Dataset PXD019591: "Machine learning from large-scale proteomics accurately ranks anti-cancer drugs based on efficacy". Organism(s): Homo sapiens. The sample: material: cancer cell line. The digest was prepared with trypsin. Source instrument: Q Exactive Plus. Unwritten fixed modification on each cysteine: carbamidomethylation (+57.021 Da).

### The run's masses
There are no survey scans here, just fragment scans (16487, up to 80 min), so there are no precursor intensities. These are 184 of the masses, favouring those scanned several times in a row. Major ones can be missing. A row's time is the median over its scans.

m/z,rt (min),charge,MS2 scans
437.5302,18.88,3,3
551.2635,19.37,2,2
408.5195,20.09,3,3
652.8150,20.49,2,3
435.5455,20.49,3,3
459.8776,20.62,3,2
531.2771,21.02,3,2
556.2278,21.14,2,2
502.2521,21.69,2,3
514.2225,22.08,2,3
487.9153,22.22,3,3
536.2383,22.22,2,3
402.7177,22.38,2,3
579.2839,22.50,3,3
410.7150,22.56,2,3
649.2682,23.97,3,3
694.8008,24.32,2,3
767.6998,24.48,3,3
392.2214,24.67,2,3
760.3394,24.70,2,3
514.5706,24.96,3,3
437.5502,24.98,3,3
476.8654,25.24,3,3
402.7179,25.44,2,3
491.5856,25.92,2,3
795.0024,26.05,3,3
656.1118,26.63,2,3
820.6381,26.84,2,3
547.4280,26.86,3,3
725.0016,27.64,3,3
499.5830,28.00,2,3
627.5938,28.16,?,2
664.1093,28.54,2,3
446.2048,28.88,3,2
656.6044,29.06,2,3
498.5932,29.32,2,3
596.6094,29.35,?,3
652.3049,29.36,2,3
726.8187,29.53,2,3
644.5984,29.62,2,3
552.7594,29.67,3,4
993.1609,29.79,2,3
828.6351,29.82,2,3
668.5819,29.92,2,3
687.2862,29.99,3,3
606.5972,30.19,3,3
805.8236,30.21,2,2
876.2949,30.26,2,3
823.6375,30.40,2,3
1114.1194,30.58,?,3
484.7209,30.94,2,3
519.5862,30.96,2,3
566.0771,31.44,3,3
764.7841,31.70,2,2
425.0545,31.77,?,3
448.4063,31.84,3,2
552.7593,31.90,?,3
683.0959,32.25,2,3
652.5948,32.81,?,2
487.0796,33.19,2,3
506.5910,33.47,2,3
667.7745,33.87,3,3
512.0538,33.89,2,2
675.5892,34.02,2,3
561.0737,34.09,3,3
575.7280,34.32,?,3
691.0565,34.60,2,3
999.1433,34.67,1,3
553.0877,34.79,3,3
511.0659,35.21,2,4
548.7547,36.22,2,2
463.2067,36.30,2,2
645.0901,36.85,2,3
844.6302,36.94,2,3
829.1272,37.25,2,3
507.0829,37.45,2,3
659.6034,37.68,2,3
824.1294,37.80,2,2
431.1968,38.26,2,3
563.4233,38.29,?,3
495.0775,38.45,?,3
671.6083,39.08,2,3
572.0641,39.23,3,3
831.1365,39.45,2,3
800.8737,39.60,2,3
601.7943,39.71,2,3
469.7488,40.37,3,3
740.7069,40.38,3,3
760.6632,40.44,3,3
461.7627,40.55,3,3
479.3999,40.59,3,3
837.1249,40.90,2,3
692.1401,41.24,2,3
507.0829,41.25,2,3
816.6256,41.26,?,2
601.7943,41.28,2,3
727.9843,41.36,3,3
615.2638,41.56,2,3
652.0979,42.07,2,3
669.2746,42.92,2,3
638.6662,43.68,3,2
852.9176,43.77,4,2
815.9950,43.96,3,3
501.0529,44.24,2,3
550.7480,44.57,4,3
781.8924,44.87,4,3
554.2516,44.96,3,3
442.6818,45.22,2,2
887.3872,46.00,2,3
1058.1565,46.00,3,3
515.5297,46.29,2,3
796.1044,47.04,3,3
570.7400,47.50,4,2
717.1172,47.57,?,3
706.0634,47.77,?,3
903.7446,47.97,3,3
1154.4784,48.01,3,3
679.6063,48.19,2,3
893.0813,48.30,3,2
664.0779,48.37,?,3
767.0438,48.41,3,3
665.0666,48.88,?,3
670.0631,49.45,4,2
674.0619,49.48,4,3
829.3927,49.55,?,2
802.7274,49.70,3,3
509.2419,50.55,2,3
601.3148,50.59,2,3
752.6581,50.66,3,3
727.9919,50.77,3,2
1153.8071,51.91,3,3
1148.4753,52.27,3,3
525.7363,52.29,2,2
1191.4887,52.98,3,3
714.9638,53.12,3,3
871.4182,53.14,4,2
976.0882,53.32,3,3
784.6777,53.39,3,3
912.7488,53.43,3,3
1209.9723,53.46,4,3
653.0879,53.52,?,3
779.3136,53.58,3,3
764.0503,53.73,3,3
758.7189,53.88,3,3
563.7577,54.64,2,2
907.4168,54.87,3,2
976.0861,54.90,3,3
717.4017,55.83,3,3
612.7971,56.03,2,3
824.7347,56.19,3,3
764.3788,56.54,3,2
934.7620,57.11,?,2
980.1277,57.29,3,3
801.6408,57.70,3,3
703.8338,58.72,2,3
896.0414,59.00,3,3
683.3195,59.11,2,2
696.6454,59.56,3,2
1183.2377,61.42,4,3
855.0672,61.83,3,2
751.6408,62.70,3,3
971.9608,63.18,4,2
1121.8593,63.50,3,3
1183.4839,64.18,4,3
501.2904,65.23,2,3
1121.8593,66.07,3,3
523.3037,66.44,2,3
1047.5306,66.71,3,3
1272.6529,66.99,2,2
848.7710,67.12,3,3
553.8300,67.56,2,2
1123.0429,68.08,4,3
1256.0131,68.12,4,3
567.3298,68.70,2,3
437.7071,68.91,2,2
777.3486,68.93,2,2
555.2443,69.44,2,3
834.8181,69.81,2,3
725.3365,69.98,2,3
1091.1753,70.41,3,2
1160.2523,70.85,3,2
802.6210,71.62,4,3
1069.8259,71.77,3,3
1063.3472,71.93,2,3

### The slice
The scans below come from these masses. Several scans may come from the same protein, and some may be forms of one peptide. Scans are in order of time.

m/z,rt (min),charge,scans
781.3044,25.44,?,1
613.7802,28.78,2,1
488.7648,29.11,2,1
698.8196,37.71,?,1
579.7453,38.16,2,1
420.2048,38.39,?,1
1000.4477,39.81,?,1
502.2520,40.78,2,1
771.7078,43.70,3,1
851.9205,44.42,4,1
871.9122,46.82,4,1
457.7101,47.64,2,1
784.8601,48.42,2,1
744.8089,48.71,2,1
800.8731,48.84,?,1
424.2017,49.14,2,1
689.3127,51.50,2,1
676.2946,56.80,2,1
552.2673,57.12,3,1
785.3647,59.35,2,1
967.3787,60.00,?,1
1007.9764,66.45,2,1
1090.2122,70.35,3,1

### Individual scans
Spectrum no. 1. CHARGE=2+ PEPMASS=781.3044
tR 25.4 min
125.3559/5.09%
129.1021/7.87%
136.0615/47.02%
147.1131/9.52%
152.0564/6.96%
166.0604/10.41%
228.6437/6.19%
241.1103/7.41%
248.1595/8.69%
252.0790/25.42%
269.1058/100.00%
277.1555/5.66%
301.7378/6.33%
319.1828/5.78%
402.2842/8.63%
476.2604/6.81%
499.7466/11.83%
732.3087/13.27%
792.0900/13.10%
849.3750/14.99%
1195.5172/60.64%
Matched peaks: 147.1131 (y1+) | 248.1595 (y2+) | 269.1058 (b2+) | 129.1021 (y1-H2O+) | 849.3750 (y8-H3PO4+) | 1195.5172 (y12-H3PO4+) | 241.1103 (a2+) | 732.3087 (prec-H3PO4++)
Sequences that fit:
* MHSTGTGS[Phospho]SCDLTK: low, 40%
* MHSTGTGSS[Phospho]CDLTK: low, 40%
* anything else: very low, 20%
The doubt is over which residue is modified.
Protein: Rho GTPase-activating protein 31 (ARHGAP31, Q2M1Z3), if the peptide is right

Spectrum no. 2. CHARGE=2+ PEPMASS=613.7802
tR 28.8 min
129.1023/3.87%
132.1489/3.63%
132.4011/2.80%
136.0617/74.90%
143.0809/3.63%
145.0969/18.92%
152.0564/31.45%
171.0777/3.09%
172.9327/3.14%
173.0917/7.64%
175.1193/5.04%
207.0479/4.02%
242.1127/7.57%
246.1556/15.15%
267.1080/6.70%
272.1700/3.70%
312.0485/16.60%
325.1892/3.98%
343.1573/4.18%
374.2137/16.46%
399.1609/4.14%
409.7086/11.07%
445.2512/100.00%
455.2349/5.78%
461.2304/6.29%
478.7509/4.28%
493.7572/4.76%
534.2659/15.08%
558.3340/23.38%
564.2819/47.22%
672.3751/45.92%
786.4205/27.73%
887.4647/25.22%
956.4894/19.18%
Matched peaks: 175.1193 (y1+) | 246.1556 (y2+) | 374.2137 (y3+) | 445.2512 (y4+) | 558.3340 (y5+) | 672.3751 (y6+) | 786.4205 (y7+) | 887.4647 (y8+) | 173.0917 (b2+) | 956.4894 (y9-H3PO4+) | 478.7509 (y9-H3PO4++) | 242.1127 (b3-H3PO4+) | 343.1573 (b4-H3PO4+) | 145.0969 (a2+)
Sequences that fit:
* TAS[Phospho]TNNIAQAR: very high, 99%
Protein: Guanine nucleotide-binding protein G(I)/G(S)/G(O) subunit gamma-12 (GNG12, Q9UBI6)

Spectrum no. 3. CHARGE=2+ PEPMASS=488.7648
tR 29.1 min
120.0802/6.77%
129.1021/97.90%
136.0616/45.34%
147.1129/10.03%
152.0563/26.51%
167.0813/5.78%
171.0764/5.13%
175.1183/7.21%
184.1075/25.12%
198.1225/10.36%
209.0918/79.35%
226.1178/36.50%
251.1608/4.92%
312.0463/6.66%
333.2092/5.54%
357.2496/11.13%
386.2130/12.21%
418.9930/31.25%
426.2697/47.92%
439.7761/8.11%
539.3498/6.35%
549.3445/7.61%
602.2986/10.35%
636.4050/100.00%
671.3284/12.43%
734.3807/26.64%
Matched peaks: none
Sequences that fit: none found

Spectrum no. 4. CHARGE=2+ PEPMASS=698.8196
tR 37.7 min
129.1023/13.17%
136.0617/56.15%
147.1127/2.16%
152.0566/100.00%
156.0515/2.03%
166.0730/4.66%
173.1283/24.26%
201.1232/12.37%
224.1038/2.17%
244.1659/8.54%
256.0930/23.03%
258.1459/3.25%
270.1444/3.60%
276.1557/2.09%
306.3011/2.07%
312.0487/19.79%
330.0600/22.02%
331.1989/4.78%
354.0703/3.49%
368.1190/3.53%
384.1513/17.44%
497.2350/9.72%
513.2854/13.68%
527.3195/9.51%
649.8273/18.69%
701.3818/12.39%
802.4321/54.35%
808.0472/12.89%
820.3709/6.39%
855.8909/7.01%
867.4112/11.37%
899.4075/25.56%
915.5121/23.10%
Matched peaks: 147.1127 (y1+) | 244.1659 (y2+) | 331.1989 (y3+) | 527.3195 (y5+) | 701.3818 (y7+) | 802.4321 (y8+) | 915.5121 (y9+) | 354.0703 (b3+) | 129.1023 (y1-H2O+) | 513.2854 (y10-H2O++) | 256.0930 (b3-H3PO4+) | 384.1513 (b4-H3PO4+) | 497.2350 (b5-H3PO4+) | 649.8273 (prec-H3PO4++)
Sequences that fit:
* S[Phospho]GEQITSSPVSPK: very high, 99%
Protein: Inositol hexakisphosphate and diphosphoinositol-pentakisphosphate kinase 2 (PPIP5K2, O43314)

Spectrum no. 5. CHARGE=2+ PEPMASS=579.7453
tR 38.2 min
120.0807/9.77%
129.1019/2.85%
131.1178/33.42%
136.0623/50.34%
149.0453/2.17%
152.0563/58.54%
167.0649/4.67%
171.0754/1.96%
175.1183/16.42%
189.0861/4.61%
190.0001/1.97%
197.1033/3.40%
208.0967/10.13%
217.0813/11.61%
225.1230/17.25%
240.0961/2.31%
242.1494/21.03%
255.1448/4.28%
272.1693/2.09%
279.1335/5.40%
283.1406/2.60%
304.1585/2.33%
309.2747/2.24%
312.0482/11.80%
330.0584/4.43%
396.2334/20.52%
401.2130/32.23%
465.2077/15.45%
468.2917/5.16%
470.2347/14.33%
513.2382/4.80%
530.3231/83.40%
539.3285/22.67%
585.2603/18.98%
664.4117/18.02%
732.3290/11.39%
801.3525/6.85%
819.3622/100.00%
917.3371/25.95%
Matched peaks: 175.1183 (y1+) | 304.1585 (y2+) | 401.2130 (y3+) | 917.3371 (y7+) | 242.1494 (b2+) | 470.2347 (y4-H3PO4+) | 585.2603 (y5-H3PO4+) | 732.3290 (y6-H3PO4+) | 819.3622 (y7-H3PO4+) | 225.1230 (b2-NH3+) | 120.0807 (imm. F)
Sequences that fit:
* LQSFDS[Phospho]PER: very high, 98%
Protein: RNA-binding protein 6 (RBM6, P78332)

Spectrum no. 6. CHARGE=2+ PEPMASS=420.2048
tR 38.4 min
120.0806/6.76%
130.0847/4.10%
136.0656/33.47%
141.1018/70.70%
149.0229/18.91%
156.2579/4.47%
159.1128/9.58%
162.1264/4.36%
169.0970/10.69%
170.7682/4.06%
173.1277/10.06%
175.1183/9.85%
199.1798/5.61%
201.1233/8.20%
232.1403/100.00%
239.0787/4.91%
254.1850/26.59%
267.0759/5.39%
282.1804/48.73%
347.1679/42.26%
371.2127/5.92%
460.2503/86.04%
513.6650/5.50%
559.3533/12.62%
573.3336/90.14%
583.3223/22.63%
Matched peaks: 175.1183 (y1+) | 232.1403 (y2+) | 347.1679 (y3+) | 460.2503 (y4+) | 573.3336 (y5+) | 267.0759 (b2+) | 169.0970 (b2-H3PO4+) | 282.1804 (b3-H3PO4+) | 239.0787 (a2+) | 371.2127 (prec-H3PO4++)
Sequences that fit:
* S[Phospho]VILDGR: very high, 99%
Protein: Rho GTPase-activating protein 31 (ARHGAP31, Q2M1Z3)

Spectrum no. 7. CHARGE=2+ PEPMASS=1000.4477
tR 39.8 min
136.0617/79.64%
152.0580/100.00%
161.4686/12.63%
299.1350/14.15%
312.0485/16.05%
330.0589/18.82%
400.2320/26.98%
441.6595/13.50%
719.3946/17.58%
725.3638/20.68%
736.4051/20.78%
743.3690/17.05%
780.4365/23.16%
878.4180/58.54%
Matched peaks: 400.2320 (y3+) | 878.4180 (y7+) | 780.4365 (y7-H3PO4+) | 725.3638 (b8-H3PO4+)
Sequences that fit:
* LAGGQTS[Phospho]QPTTPLTS[Phospho]PQR: very low, 20%
* LAGGQTSQPTT[Phospho]PLTS[Phospho]PQR: very low, 20%
* LAGGQTSQPT[Phospho]TPLTS[Phospho]PQR: very low, 5%
* LAGGQT[Phospho]SQPTTPLTS[Phospho]PQR: very low, 5%
* anything else: low, 50%
The doubt is over which residue is modified.
Protein: Ubiquitin conjugation factor E4 B (UBE4B, O95155), if the peptide is right

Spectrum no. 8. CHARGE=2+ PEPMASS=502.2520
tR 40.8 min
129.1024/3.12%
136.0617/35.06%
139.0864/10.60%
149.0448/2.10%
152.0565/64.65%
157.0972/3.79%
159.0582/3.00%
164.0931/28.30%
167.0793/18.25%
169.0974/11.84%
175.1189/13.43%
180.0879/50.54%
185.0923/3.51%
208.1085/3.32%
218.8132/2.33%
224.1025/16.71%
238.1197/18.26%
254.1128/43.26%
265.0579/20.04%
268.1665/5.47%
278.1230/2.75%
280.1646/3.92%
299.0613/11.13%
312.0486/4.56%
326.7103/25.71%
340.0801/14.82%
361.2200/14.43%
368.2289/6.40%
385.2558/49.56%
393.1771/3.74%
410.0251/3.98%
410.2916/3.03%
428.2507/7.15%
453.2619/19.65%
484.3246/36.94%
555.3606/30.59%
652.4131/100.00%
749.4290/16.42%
Matched peaks: 175.1189 (y1+) | 385.2558 (y3+) | 484.3246 (y4+) | 555.3606 (y5+) | 652.4131 (y6+) | 326.7103 (y6++) | 185.0923 (b2+) | 368.2289 (y3-NH3+) | 361.2200 (y7-H3PO4++) | 167.0793 (b2-H2O+) | 254.1128 (b3-H3PO4+) | 157.0972 (a2+) | 453.2619 (prec-H3PO4++) | 169.0974 (internal PA) | 265.0579 (internal PS[Phospho]) | 268.1665 (internal PAV)
Sequences that fit:
* SPS[Phospho]PAVPLR: moderate, 80%
* S[Phospho]PSPAVPLR: very low, 20%
The doubt is over which residue is modified.
Protein: Nuclear factor related to kappa-B-binding protein (NFRKB, Q6P4R8)

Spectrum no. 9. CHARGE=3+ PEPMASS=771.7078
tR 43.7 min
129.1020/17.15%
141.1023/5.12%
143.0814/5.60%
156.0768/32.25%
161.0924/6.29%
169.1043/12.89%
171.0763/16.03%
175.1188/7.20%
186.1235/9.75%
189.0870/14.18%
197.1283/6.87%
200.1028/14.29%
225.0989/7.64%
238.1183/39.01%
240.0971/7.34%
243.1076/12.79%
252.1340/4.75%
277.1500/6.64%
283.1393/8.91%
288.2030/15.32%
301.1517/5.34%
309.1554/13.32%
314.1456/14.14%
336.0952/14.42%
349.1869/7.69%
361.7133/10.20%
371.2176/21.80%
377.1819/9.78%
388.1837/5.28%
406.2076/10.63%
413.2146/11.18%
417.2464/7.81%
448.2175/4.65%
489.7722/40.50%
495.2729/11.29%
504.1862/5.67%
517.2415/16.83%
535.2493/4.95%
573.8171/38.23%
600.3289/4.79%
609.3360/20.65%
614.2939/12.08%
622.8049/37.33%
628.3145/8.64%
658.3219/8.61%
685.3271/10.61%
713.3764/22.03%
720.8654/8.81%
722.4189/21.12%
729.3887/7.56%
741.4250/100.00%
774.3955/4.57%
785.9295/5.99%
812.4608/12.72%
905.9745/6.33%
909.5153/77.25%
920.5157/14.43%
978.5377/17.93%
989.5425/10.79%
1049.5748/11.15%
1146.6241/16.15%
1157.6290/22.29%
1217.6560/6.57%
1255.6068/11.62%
Matched peaks: 156.0768 (y1+) | 243.1076 (y2+) | 314.1456 (y3+) | 413.2146 (y4+) | 722.4189 (y7+) | 361.7133 (y7++) | 920.5157 (y9+) | 1255.6068 (y12+) | 720.8654 (y14++) | 189.0870 (b2+) | 388.1837 (b4+) | 225.0989 (y2-H2O+) | 989.5425 (y10-H3PO4+) | 495.2729 (y10-H3PO4++) | 1157.6290 (y12-H3PO4+) | 729.3887 (y15-H3PO4++) | 785.9295 (y16-H3PO4++) | 171.0763 (b2-H2O+) | 161.0924 (a2+) | 283.1393 (internal TAQ-H2O) | 301.1517 (internal TAQ) | 336.0952 (internal PAS[Phospho])
Sequences that fit:
* STAQQELDGKPAS[Phospho]PTPVIVASH: very high, 98%
Protein: Coatomer subunit beta' (COPB2, P35606)

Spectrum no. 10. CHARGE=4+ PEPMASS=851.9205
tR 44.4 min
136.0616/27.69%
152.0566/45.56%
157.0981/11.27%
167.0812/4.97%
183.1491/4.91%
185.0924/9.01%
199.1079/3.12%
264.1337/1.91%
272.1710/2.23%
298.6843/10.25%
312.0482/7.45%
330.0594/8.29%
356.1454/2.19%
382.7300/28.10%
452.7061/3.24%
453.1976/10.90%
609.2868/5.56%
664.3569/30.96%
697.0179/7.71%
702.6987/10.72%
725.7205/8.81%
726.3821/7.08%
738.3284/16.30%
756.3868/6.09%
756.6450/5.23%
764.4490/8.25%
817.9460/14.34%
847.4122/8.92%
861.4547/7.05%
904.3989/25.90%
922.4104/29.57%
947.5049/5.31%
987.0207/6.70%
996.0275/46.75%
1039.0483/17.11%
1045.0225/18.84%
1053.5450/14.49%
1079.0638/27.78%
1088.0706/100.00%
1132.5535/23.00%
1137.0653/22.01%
Matched peaks: 272.1710 (y2+) | 298.6843 (y5++) | 764.4490 (y7+) | 382.7300 (y7++) | 1045.0225 (y20++) | 697.0179 (y20+++) | 1137.0653 (y22++) | 199.1079 (b2+) | 609.2868 (b6+) | 738.3284 (b7+) | 922.4104 (b9+) | 1132.5535 (b11+) | 817.9460 (y16-H3PO4++) | 861.4547 (y17-H3PO4++) | 947.5049 (y19-H3PO4++) | 996.0275 (y20-H3PO4++) | 1088.0706 (y22-H3PO4++) | 904.3989 (b9-H2O+) | 847.4122 (prec-H2O++++) | 157.0981 (internal PS-CO) | 167.0812 (internal PS-H2O) | 185.0924 (internal PS) | 356.1454 (internal PEE) | 453.1976 (internal PPEE)
Sequences that fit:
* TPSPPEEPSPLPSPTASPNHTLAPAS[Phospho]PAPARPR: moderate, 70%
* TPSPPEEPSPLPSPTASPNHT[Phospho]LAPASPAPARPR: very low, 15%
* TPSPPEEPSPLPSPTAS[Phospho]PNHTLAPASPAPARPR: very low, 5%
The doubt is over which residue is modified.
Protein: Amphiphysin (AMPH, P49418)

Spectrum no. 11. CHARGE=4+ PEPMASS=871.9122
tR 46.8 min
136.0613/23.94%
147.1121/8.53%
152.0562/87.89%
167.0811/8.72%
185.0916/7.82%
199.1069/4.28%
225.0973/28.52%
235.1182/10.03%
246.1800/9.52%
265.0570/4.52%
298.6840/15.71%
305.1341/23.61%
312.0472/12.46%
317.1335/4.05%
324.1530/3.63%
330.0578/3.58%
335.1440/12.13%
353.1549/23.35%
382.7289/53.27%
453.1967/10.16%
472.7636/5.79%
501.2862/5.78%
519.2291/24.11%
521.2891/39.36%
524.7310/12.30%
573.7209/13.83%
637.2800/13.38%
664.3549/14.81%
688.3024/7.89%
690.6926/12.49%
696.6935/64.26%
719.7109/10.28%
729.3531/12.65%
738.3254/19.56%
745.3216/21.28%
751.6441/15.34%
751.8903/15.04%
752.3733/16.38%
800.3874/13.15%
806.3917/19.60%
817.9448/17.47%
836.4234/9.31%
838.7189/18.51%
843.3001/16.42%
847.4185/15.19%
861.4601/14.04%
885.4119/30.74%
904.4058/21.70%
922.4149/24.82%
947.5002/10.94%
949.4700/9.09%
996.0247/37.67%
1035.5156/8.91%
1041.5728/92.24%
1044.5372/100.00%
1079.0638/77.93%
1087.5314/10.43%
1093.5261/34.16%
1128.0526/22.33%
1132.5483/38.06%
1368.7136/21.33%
Matched peaks: 298.6840 (y5++) | 382.7289 (y7++) | 199.1069 (b2+) | 738.3254 (b7+) | 922.4149 (b9+) | 1132.5483 (b11+) | 501.2862 (y10-H3PO4++) | 752.3733 (y14-H2O++) | 817.9448 (y16-H3PO4++) | 861.4601 (y17-H3PO4++) | 947.5002 (y19-H3PO4++) | 996.0247 (y20-H3PO4++) | 1128.0526 (y22-H3PO4++) | 904.4058 (b9-H2O+) | 847.4185 (prec-H3PO4++++) | 324.1530 (internal PPE) | 335.1440 (internal NHT-H2O) | 353.1549 (internal NHT) | 453.1967 (internal PPEE) | 637.2800 (internal PSPPEE)
Sequences that fit:
* TPSPPEEPSPLPS[Phospho]PTASPNHTLAPAS[Phospho]PAPARPR: moderate, 75%
* TPSPPEEPSPLPS[Phospho]PTASPNHT[Phospho]LAPASPAPARPR: very low, 5%
* anything else: very low, 20%
The doubt is over which residue is modified.
Protein: Amphiphysin (AMPH, P49418)

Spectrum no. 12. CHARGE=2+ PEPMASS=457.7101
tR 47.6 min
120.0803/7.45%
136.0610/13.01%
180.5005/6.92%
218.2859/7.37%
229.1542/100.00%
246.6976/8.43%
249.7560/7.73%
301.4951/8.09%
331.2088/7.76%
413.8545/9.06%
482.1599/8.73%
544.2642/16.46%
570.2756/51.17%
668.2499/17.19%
Matched peaks: 331.2088 (y3+)
Sequences that fit:
* T[Phospho]PAAYVGR: very low, 30%
* anything else: moderate, 70%
Protein: Huntingtin-associated protein 1 (HAP1, P54257), if the peptide is right

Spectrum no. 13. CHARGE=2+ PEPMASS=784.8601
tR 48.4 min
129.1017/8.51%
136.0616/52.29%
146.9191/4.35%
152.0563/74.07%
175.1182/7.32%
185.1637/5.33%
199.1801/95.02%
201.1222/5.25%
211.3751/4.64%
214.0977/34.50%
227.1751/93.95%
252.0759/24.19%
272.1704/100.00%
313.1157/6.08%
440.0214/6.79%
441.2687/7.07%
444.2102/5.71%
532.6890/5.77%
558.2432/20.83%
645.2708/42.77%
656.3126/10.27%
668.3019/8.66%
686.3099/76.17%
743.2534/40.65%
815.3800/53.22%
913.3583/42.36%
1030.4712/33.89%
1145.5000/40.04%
Matched peaks: 175.1182 (y1+) | 272.1704 (y2+) | 743.2534 (y6+) | 913.3583 (y8+) | 227.1751 (b2+) | 441.2687 (b4+) | 558.2432 (y5-H3PO4+) | 645.2708 (y6-H3PO4+) | 815.3800 (y8-H3PO4+) | 1030.4712 (y10-H3PO4+) | 1145.5000 (y11-H3PO4+) | 199.1801 (a2+) | 201.1222 (internal LS)
Sequences that fit:
* LLVDSQGLSGCS[Phospho]PR: very high, 99%
Protein: SAM and SH3 domain-containing protein 1 (SASH1, O94885)

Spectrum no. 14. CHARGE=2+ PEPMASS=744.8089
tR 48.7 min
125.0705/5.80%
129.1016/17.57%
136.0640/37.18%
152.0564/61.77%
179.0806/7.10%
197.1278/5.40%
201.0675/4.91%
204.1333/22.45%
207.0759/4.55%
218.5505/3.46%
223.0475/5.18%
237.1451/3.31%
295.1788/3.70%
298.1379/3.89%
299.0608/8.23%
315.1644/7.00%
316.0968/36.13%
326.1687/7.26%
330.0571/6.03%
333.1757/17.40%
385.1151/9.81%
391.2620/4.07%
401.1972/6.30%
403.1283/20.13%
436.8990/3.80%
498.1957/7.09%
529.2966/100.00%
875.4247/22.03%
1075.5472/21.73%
Matched peaks: 204.1333 (y2+) | 333.1757 (y3+) | 529.2966 (y5+) | 875.4247 (y8+) | 1075.5472 (y10+) | 129.1016 (y1-H2O+) | 315.1644 (y3-H2O+) | 201.0675 (b2-H3PO4+) | 316.0968 (b3-H3PO4+) | 403.1283 (b4-H3PO4+) | 197.1278 (internal VP) | 326.1687 (internal PVE)
Sequences that fit:
* S[Phospho]MDSLCSVPVEGK: very high, 99%
Protein: Rho GTPase-activating protein 31 (ARHGAP31, Q2M1Z3)

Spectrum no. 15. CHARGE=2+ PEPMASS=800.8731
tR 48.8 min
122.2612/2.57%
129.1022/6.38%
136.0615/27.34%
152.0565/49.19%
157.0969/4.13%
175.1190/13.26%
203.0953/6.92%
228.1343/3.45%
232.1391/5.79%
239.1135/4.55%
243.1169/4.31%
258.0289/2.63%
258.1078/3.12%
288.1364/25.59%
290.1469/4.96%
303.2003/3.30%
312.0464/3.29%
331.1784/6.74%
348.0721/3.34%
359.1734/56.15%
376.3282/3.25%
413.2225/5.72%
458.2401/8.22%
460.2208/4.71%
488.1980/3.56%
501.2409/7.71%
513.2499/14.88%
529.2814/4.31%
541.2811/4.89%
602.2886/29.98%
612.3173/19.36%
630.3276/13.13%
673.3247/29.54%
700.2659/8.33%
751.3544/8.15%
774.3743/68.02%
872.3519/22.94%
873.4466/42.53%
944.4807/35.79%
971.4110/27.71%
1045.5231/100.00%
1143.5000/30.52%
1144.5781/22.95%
Matched peaks: 175.1190 (y1+) | 290.1469 (y2+) | 700.2659 (y6+) | 872.3519 (y8+) | 971.4110 (y9+) | 1143.5000 (y11+) | 157.0969 (b2+) | 288.1364 (b3+) | 359.1734 (b4+) | 458.2401 (b5+) | 630.3276 (b7+) | 501.2409 (y5-H3PO4+) | 602.2886 (y6-H3PO4+) | 673.3247 (y7-H3PO4+) | 774.3743 (y8-H3PO4+) | 873.4466 (y9-H3PO4+) | 944.4807 (y10-H3PO4+) | 1045.5231 (y11-H3PO4+) | 1144.5781 (y12-H3PO4+) | 541.2811 (b6-H2O+) | 612.3173 (b7-H2O+) | 129.1022 (a2+) | 331.1784 (a4+)
Sequences that fit:
* GVMAVTAVTATAAS[Phospho]DR: high, 95%
Protein: Hepatoma-derived growth factor-related protein 2 (HDGFL2, Q7Z4V5)

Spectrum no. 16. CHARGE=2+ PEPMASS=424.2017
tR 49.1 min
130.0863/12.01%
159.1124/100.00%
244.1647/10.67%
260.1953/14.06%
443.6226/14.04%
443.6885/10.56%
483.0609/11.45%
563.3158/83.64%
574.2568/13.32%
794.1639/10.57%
Matched peaks: 260.1953 (y2+) | 130.0863 (y1-NH3+) | 563.3158 (y5-H3PO4+) | 159.1124 (a2+)
Sequences that fit:
* SVS[Phospho]FSLK: low, 50%
* SVSFS[Phospho]LK: very low, 35%
* anything else: very low, 15%
The doubt is over which residue is modified.
Protein: Origin recognition complex subunit 2 (ORC2, Q13416)

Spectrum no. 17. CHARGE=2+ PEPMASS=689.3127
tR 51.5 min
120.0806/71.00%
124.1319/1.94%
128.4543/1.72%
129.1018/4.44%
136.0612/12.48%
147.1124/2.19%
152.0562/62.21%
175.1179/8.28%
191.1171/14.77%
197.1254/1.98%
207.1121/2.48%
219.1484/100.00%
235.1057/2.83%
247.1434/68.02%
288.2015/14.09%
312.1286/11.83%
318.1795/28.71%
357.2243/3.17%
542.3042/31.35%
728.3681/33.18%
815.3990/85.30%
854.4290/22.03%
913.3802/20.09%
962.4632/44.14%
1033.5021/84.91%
Matched peaks: 175.1179 (y1+) | 288.2015 (y2+) | 913.3802 (y8+) | 247.1434 (b2+) | 318.1795 (b3+) | 357.2243 (y3-H3PO4+) | 542.3042 (y5-H3PO4+) | 728.3681 (y7-H3PO4+) | 815.3990 (y8-H3PO4+) | 962.4632 (y9-H3PO4+) | 1033.5021 (y10-H3PO4+) | 219.1484 (a2+) | 207.1121 (internal FS-CO) | 235.1057 (internal FS) | 120.0806 (imm. F)
Sequences that fit:
* FVAFSGEGQS[Phospho]LR: very high, 99%
Protein: Ubiquitin recognition factor in ER-associated degradation protein 1 (UFD1, Q92890)

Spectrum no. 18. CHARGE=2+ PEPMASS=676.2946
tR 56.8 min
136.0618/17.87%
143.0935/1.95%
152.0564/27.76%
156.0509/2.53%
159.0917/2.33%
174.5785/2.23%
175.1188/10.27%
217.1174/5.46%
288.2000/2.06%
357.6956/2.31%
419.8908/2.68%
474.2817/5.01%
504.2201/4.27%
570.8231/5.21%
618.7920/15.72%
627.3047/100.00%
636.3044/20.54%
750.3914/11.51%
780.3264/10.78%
Matched peaks: 175.1188 (y1+) | 288.2000 (y2+) | 474.2817 (y3+) | 750.3914 (y5+) | 504.2201 (b4-H3PO4+) | 780.3264 (b6-H3PO4+) | 627.3047 (prec-H3PO4++) | 159.0917 (imm. W)
Sequences that fit:
* RYS[Phospho]DFEWLR: very high, 98%
Protein: Sorting nexin-3 (SNX3, O60493)

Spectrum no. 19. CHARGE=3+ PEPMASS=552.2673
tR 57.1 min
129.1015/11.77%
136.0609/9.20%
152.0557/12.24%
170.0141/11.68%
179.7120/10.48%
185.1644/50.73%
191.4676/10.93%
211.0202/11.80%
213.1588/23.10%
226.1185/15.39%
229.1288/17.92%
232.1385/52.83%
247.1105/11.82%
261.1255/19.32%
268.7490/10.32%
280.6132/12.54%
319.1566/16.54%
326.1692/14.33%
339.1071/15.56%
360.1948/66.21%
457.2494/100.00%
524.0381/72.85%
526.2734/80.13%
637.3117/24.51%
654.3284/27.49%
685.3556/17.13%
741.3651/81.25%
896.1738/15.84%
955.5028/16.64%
Matched peaks: 232.1385 (y2+) | 457.2494 (y4+) | 229.1288 (y4++) | 213.1588 (b2+) | 360.1948 (b3+) | 526.2734 (y5-H3PO4+) | 654.3284 (y6-H3PO4+) | 741.3651 (y7-H3PO4+) | 685.3556 (b6-H2O+) | 185.1644 (a2+) | 226.1185 (internal PQ) | 247.1105 (internal VM[Oxidation]) | 261.1255 (internal M[Oxidation]L)
Sequences that fit:
* LVM[Oxidation]LETLSQS[Phospho]PQGR: moderate, 75%
* anything else: very low, 25%
Protein: Poly(rC)-binding protein 1 (PCBP1, Q15365), if the peptide is right

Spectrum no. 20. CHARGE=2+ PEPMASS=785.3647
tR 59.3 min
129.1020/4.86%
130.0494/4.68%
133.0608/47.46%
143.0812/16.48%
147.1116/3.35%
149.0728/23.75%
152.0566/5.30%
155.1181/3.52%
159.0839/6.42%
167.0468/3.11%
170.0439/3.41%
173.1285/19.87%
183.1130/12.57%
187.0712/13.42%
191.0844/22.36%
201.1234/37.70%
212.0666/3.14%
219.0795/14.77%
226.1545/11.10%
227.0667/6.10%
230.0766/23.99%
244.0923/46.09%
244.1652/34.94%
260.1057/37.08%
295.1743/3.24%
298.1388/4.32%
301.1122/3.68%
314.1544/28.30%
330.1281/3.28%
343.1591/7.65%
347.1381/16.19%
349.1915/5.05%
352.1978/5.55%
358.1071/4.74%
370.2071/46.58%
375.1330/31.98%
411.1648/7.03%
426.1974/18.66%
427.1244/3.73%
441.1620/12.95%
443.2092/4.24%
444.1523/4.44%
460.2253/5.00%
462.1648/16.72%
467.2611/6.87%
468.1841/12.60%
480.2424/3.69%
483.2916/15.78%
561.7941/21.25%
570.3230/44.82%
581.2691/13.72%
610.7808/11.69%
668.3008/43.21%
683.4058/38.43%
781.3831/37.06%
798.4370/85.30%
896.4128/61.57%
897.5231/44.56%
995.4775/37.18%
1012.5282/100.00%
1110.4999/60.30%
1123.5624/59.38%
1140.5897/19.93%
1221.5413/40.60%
Matched peaks: 147.1116 (y1+) | 244.1652 (y2+) | 411.1648 (y3+) | 468.1841 (y4+) | 581.2691 (y5+) | 668.3008 (y6+) | 781.3831 (y7+) | 896.4128 (y8+) | 995.4775 (y9+) | 1110.4999 (y10+) | 201.1234 (b2+) | 460.2253 (b4+) | 129.1020 (y1-H2O+) | 226.1545 (y2-H2O+) | 370.2071 (y4-H3PO4+) | 483.2916 (y5-H3PO4+) | 570.3230 (y6-H3PO4+) | 683.4058 (y7-H3PO4+) | 798.4370 (y8-H3PO4+) | 1012.5282 (y10-H3PO4+) | 1140.5897 (y11-H3PO4+) | 1221.5413 (y11-NH3+) | 610.7808 (y11-H2O++) | 183.1130 (b2-H2O+) | 314.1544 (b3-H2O+) | 173.1285 (a2+) | 191.0844 (internal SM-CO) | 219.0795 (internal SM) | 244.0923 (internal QD) | 260.1057 (internal MQ) | 330.1281 (internal DVD) | 343.1591 (internal QDV) | 347.1381 (internal SMQ) | 375.1330 (internal MQD) | 462.1648 (internal SMQD)
Sequences that fit:
* ISMQDVDLSLGS[Phospho]PK: very high, 99%
Protein: Neuroblast differentiation-associated protein AHNAK (AHNAK, Q09666)

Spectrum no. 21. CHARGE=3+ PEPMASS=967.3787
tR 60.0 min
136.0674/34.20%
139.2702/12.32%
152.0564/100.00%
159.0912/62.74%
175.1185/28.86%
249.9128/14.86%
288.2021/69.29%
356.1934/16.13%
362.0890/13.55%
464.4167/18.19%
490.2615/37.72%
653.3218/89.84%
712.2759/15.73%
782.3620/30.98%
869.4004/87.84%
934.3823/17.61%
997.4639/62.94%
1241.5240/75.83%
Matched peaks: 175.1185 (y1+) | 288.2021 (y2+) | 490.2615 (y4+) | 653.3218 (y5+) | 782.3620 (y6+) | 869.4004 (y7+) | 997.4639 (y8+) | 1241.5240 (y10+) | 159.0912 (imm. W)
Sequences that fit:
* VGGLGAQGPS[Phospho]GSS[Phospho]EWEDEQSEYSDIR: very low, 30%
* VGGLGAQGPS[Phospho]GS[Phospho]SEWEDEQSEYSDIR: very low, 30%
* VGGLGAQGPSGS[Phospho]S[Phospho]EWEDEQSEYSDIR: very low, 25%
The doubt is over which residue is modified.
Protein: Stanniocalcin-2 (STC2, O76061)

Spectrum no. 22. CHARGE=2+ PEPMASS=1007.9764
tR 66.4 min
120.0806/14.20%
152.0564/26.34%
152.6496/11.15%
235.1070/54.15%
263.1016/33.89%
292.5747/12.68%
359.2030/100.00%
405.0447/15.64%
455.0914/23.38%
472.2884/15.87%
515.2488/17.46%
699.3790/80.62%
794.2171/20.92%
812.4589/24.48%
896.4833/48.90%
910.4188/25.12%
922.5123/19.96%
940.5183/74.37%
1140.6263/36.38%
Matched peaks: 359.2030 (y3+) | 472.2884 (y4+) | 263.1016 (b2+) | 699.3790 (y7-H3PO4+) | 812.4589 (y8-H3PO4+) | 940.5183 (y10-H3PO4+) | 1140.6263 (y12-H3PO4+) | 235.1070 (a2+) | 120.0806 (imm. F)
Sequences that fit:
* DFLSNEASLGAIGTS[Phospho]LPSR: low, 55%
* DFLSNEASLGAIGT[Phospho]SLPSR: very low, 35%
The doubt is over which residue is modified.
Protein: Ankyrin repeat and IBR domain-containing protein 1 (ANKIB1, Q9P2G1)

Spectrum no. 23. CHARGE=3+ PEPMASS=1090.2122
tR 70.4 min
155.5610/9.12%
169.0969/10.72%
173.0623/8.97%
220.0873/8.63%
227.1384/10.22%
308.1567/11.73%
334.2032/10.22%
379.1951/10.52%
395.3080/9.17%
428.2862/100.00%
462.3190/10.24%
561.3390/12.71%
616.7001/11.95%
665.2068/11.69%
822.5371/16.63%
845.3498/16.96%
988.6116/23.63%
Matched peaks: 428.2862 (y4+) | 822.5371 (y8+) | 845.3498 (b8+) | 988.6116 (y10-H3PO4+) | 169.0969 (internal AP)
Sequences that fit:
* SEAEDLAEPLSSTEGVAPLSQAPS[Phospho]PLAIPAIK: low, 60%
* anything else: low, 40%
Protein: Nuclear factor related to kappa-B-binding protein (NFRKB, Q6P4R8), if the peptide is right

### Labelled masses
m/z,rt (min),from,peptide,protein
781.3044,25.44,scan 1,MHSTGTGS[Phospho]SCDLTK (only a guess),"ARHGAP31, if the peptide is right"
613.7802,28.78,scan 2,TAS[Phospho]TNNIAQAR,GNG12
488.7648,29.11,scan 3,unlabelled,-
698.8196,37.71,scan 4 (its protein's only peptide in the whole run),S[Phospho]GEQITSSPVSPK,PPIP5K2 (rests on one peptide)
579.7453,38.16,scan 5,LQSFDS[Phospho]PER,RBM6
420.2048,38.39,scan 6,S[Phospho]VILDGR,ARHGAP31
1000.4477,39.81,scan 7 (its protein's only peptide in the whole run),LAGGQTS[Phospho]QPTTPLTS[Phospho]PQR (only a guess),"UBE4B, if the peptide is right (rests on one peptide)"
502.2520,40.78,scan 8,SPS[Phospho]PAVPLR (site uncertain),NFRKB
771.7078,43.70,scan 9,STAQQELDGKPAS[Phospho]PTPVIVASH,COPB2
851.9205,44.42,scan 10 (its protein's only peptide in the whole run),TPSPPEEPSPLPSPTASPNHTLAPAS[Phospho]PAPARPR (site uncertain),AMPH (rests on one peptide)
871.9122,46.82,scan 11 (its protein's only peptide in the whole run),TPSPPEEPSPLPS[Phospho]PTASPNHTLAPAS[Phospho]PAPARPR (site uncertain),AMPH (rests on one peptide)
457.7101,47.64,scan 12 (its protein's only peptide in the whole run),T[Phospho]PAAYVGR (only a guess),"HAP1, if the peptide is right (rests on one peptide)"
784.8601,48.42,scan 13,LLVDSQGLSGCS[Phospho]PR,SASH1
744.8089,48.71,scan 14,S[Phospho]MDSLCSVPVEGK,ARHGAP31
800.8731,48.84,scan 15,GVMAVTAVTATAAS[Phospho]DR,HDGFL2
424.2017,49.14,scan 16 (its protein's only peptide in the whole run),SVS[Phospho]FSLK (site uncertain),ORC2 (rests on one peptide)
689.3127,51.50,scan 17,FVAFSGEGQS[Phospho]LR,UFD1
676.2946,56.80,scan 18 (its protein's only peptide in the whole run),RYS[Phospho]DFEWLR,SNX3 (rests on one peptide)
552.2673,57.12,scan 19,LVM[Oxidation]LETLSQS[Phospho]PQGR (uncertain),"PCBP1, if the peptide is right"
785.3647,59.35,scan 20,ISMQDVDLSLGS[Phospho]PK,AHNAK
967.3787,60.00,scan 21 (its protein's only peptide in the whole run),VGGLGAQGPS[Phospho]GSS[Phospho]EWEDEQSEYSDIR (site uncertain),STC2 (rests on one peptide)
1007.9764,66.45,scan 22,DFLSNEASLGAIGTS[Phospho]LPSR (site uncertain),ANKIB1
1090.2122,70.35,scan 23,SEAEDLAEPLSSTEGVAPLSQAPS[Phospho]PLAIPAIK (uncertain),"NFRKB, if the peptide is right"

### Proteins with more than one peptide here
- Scans 6 and 14: 2 peptides of Rho GTPase-activating protein 31 (ARHGAP31, Q2M1Z3). These scans cover residues 346-358 and 1432-1438 of its 1444 residues. Scan 1 may belong here too.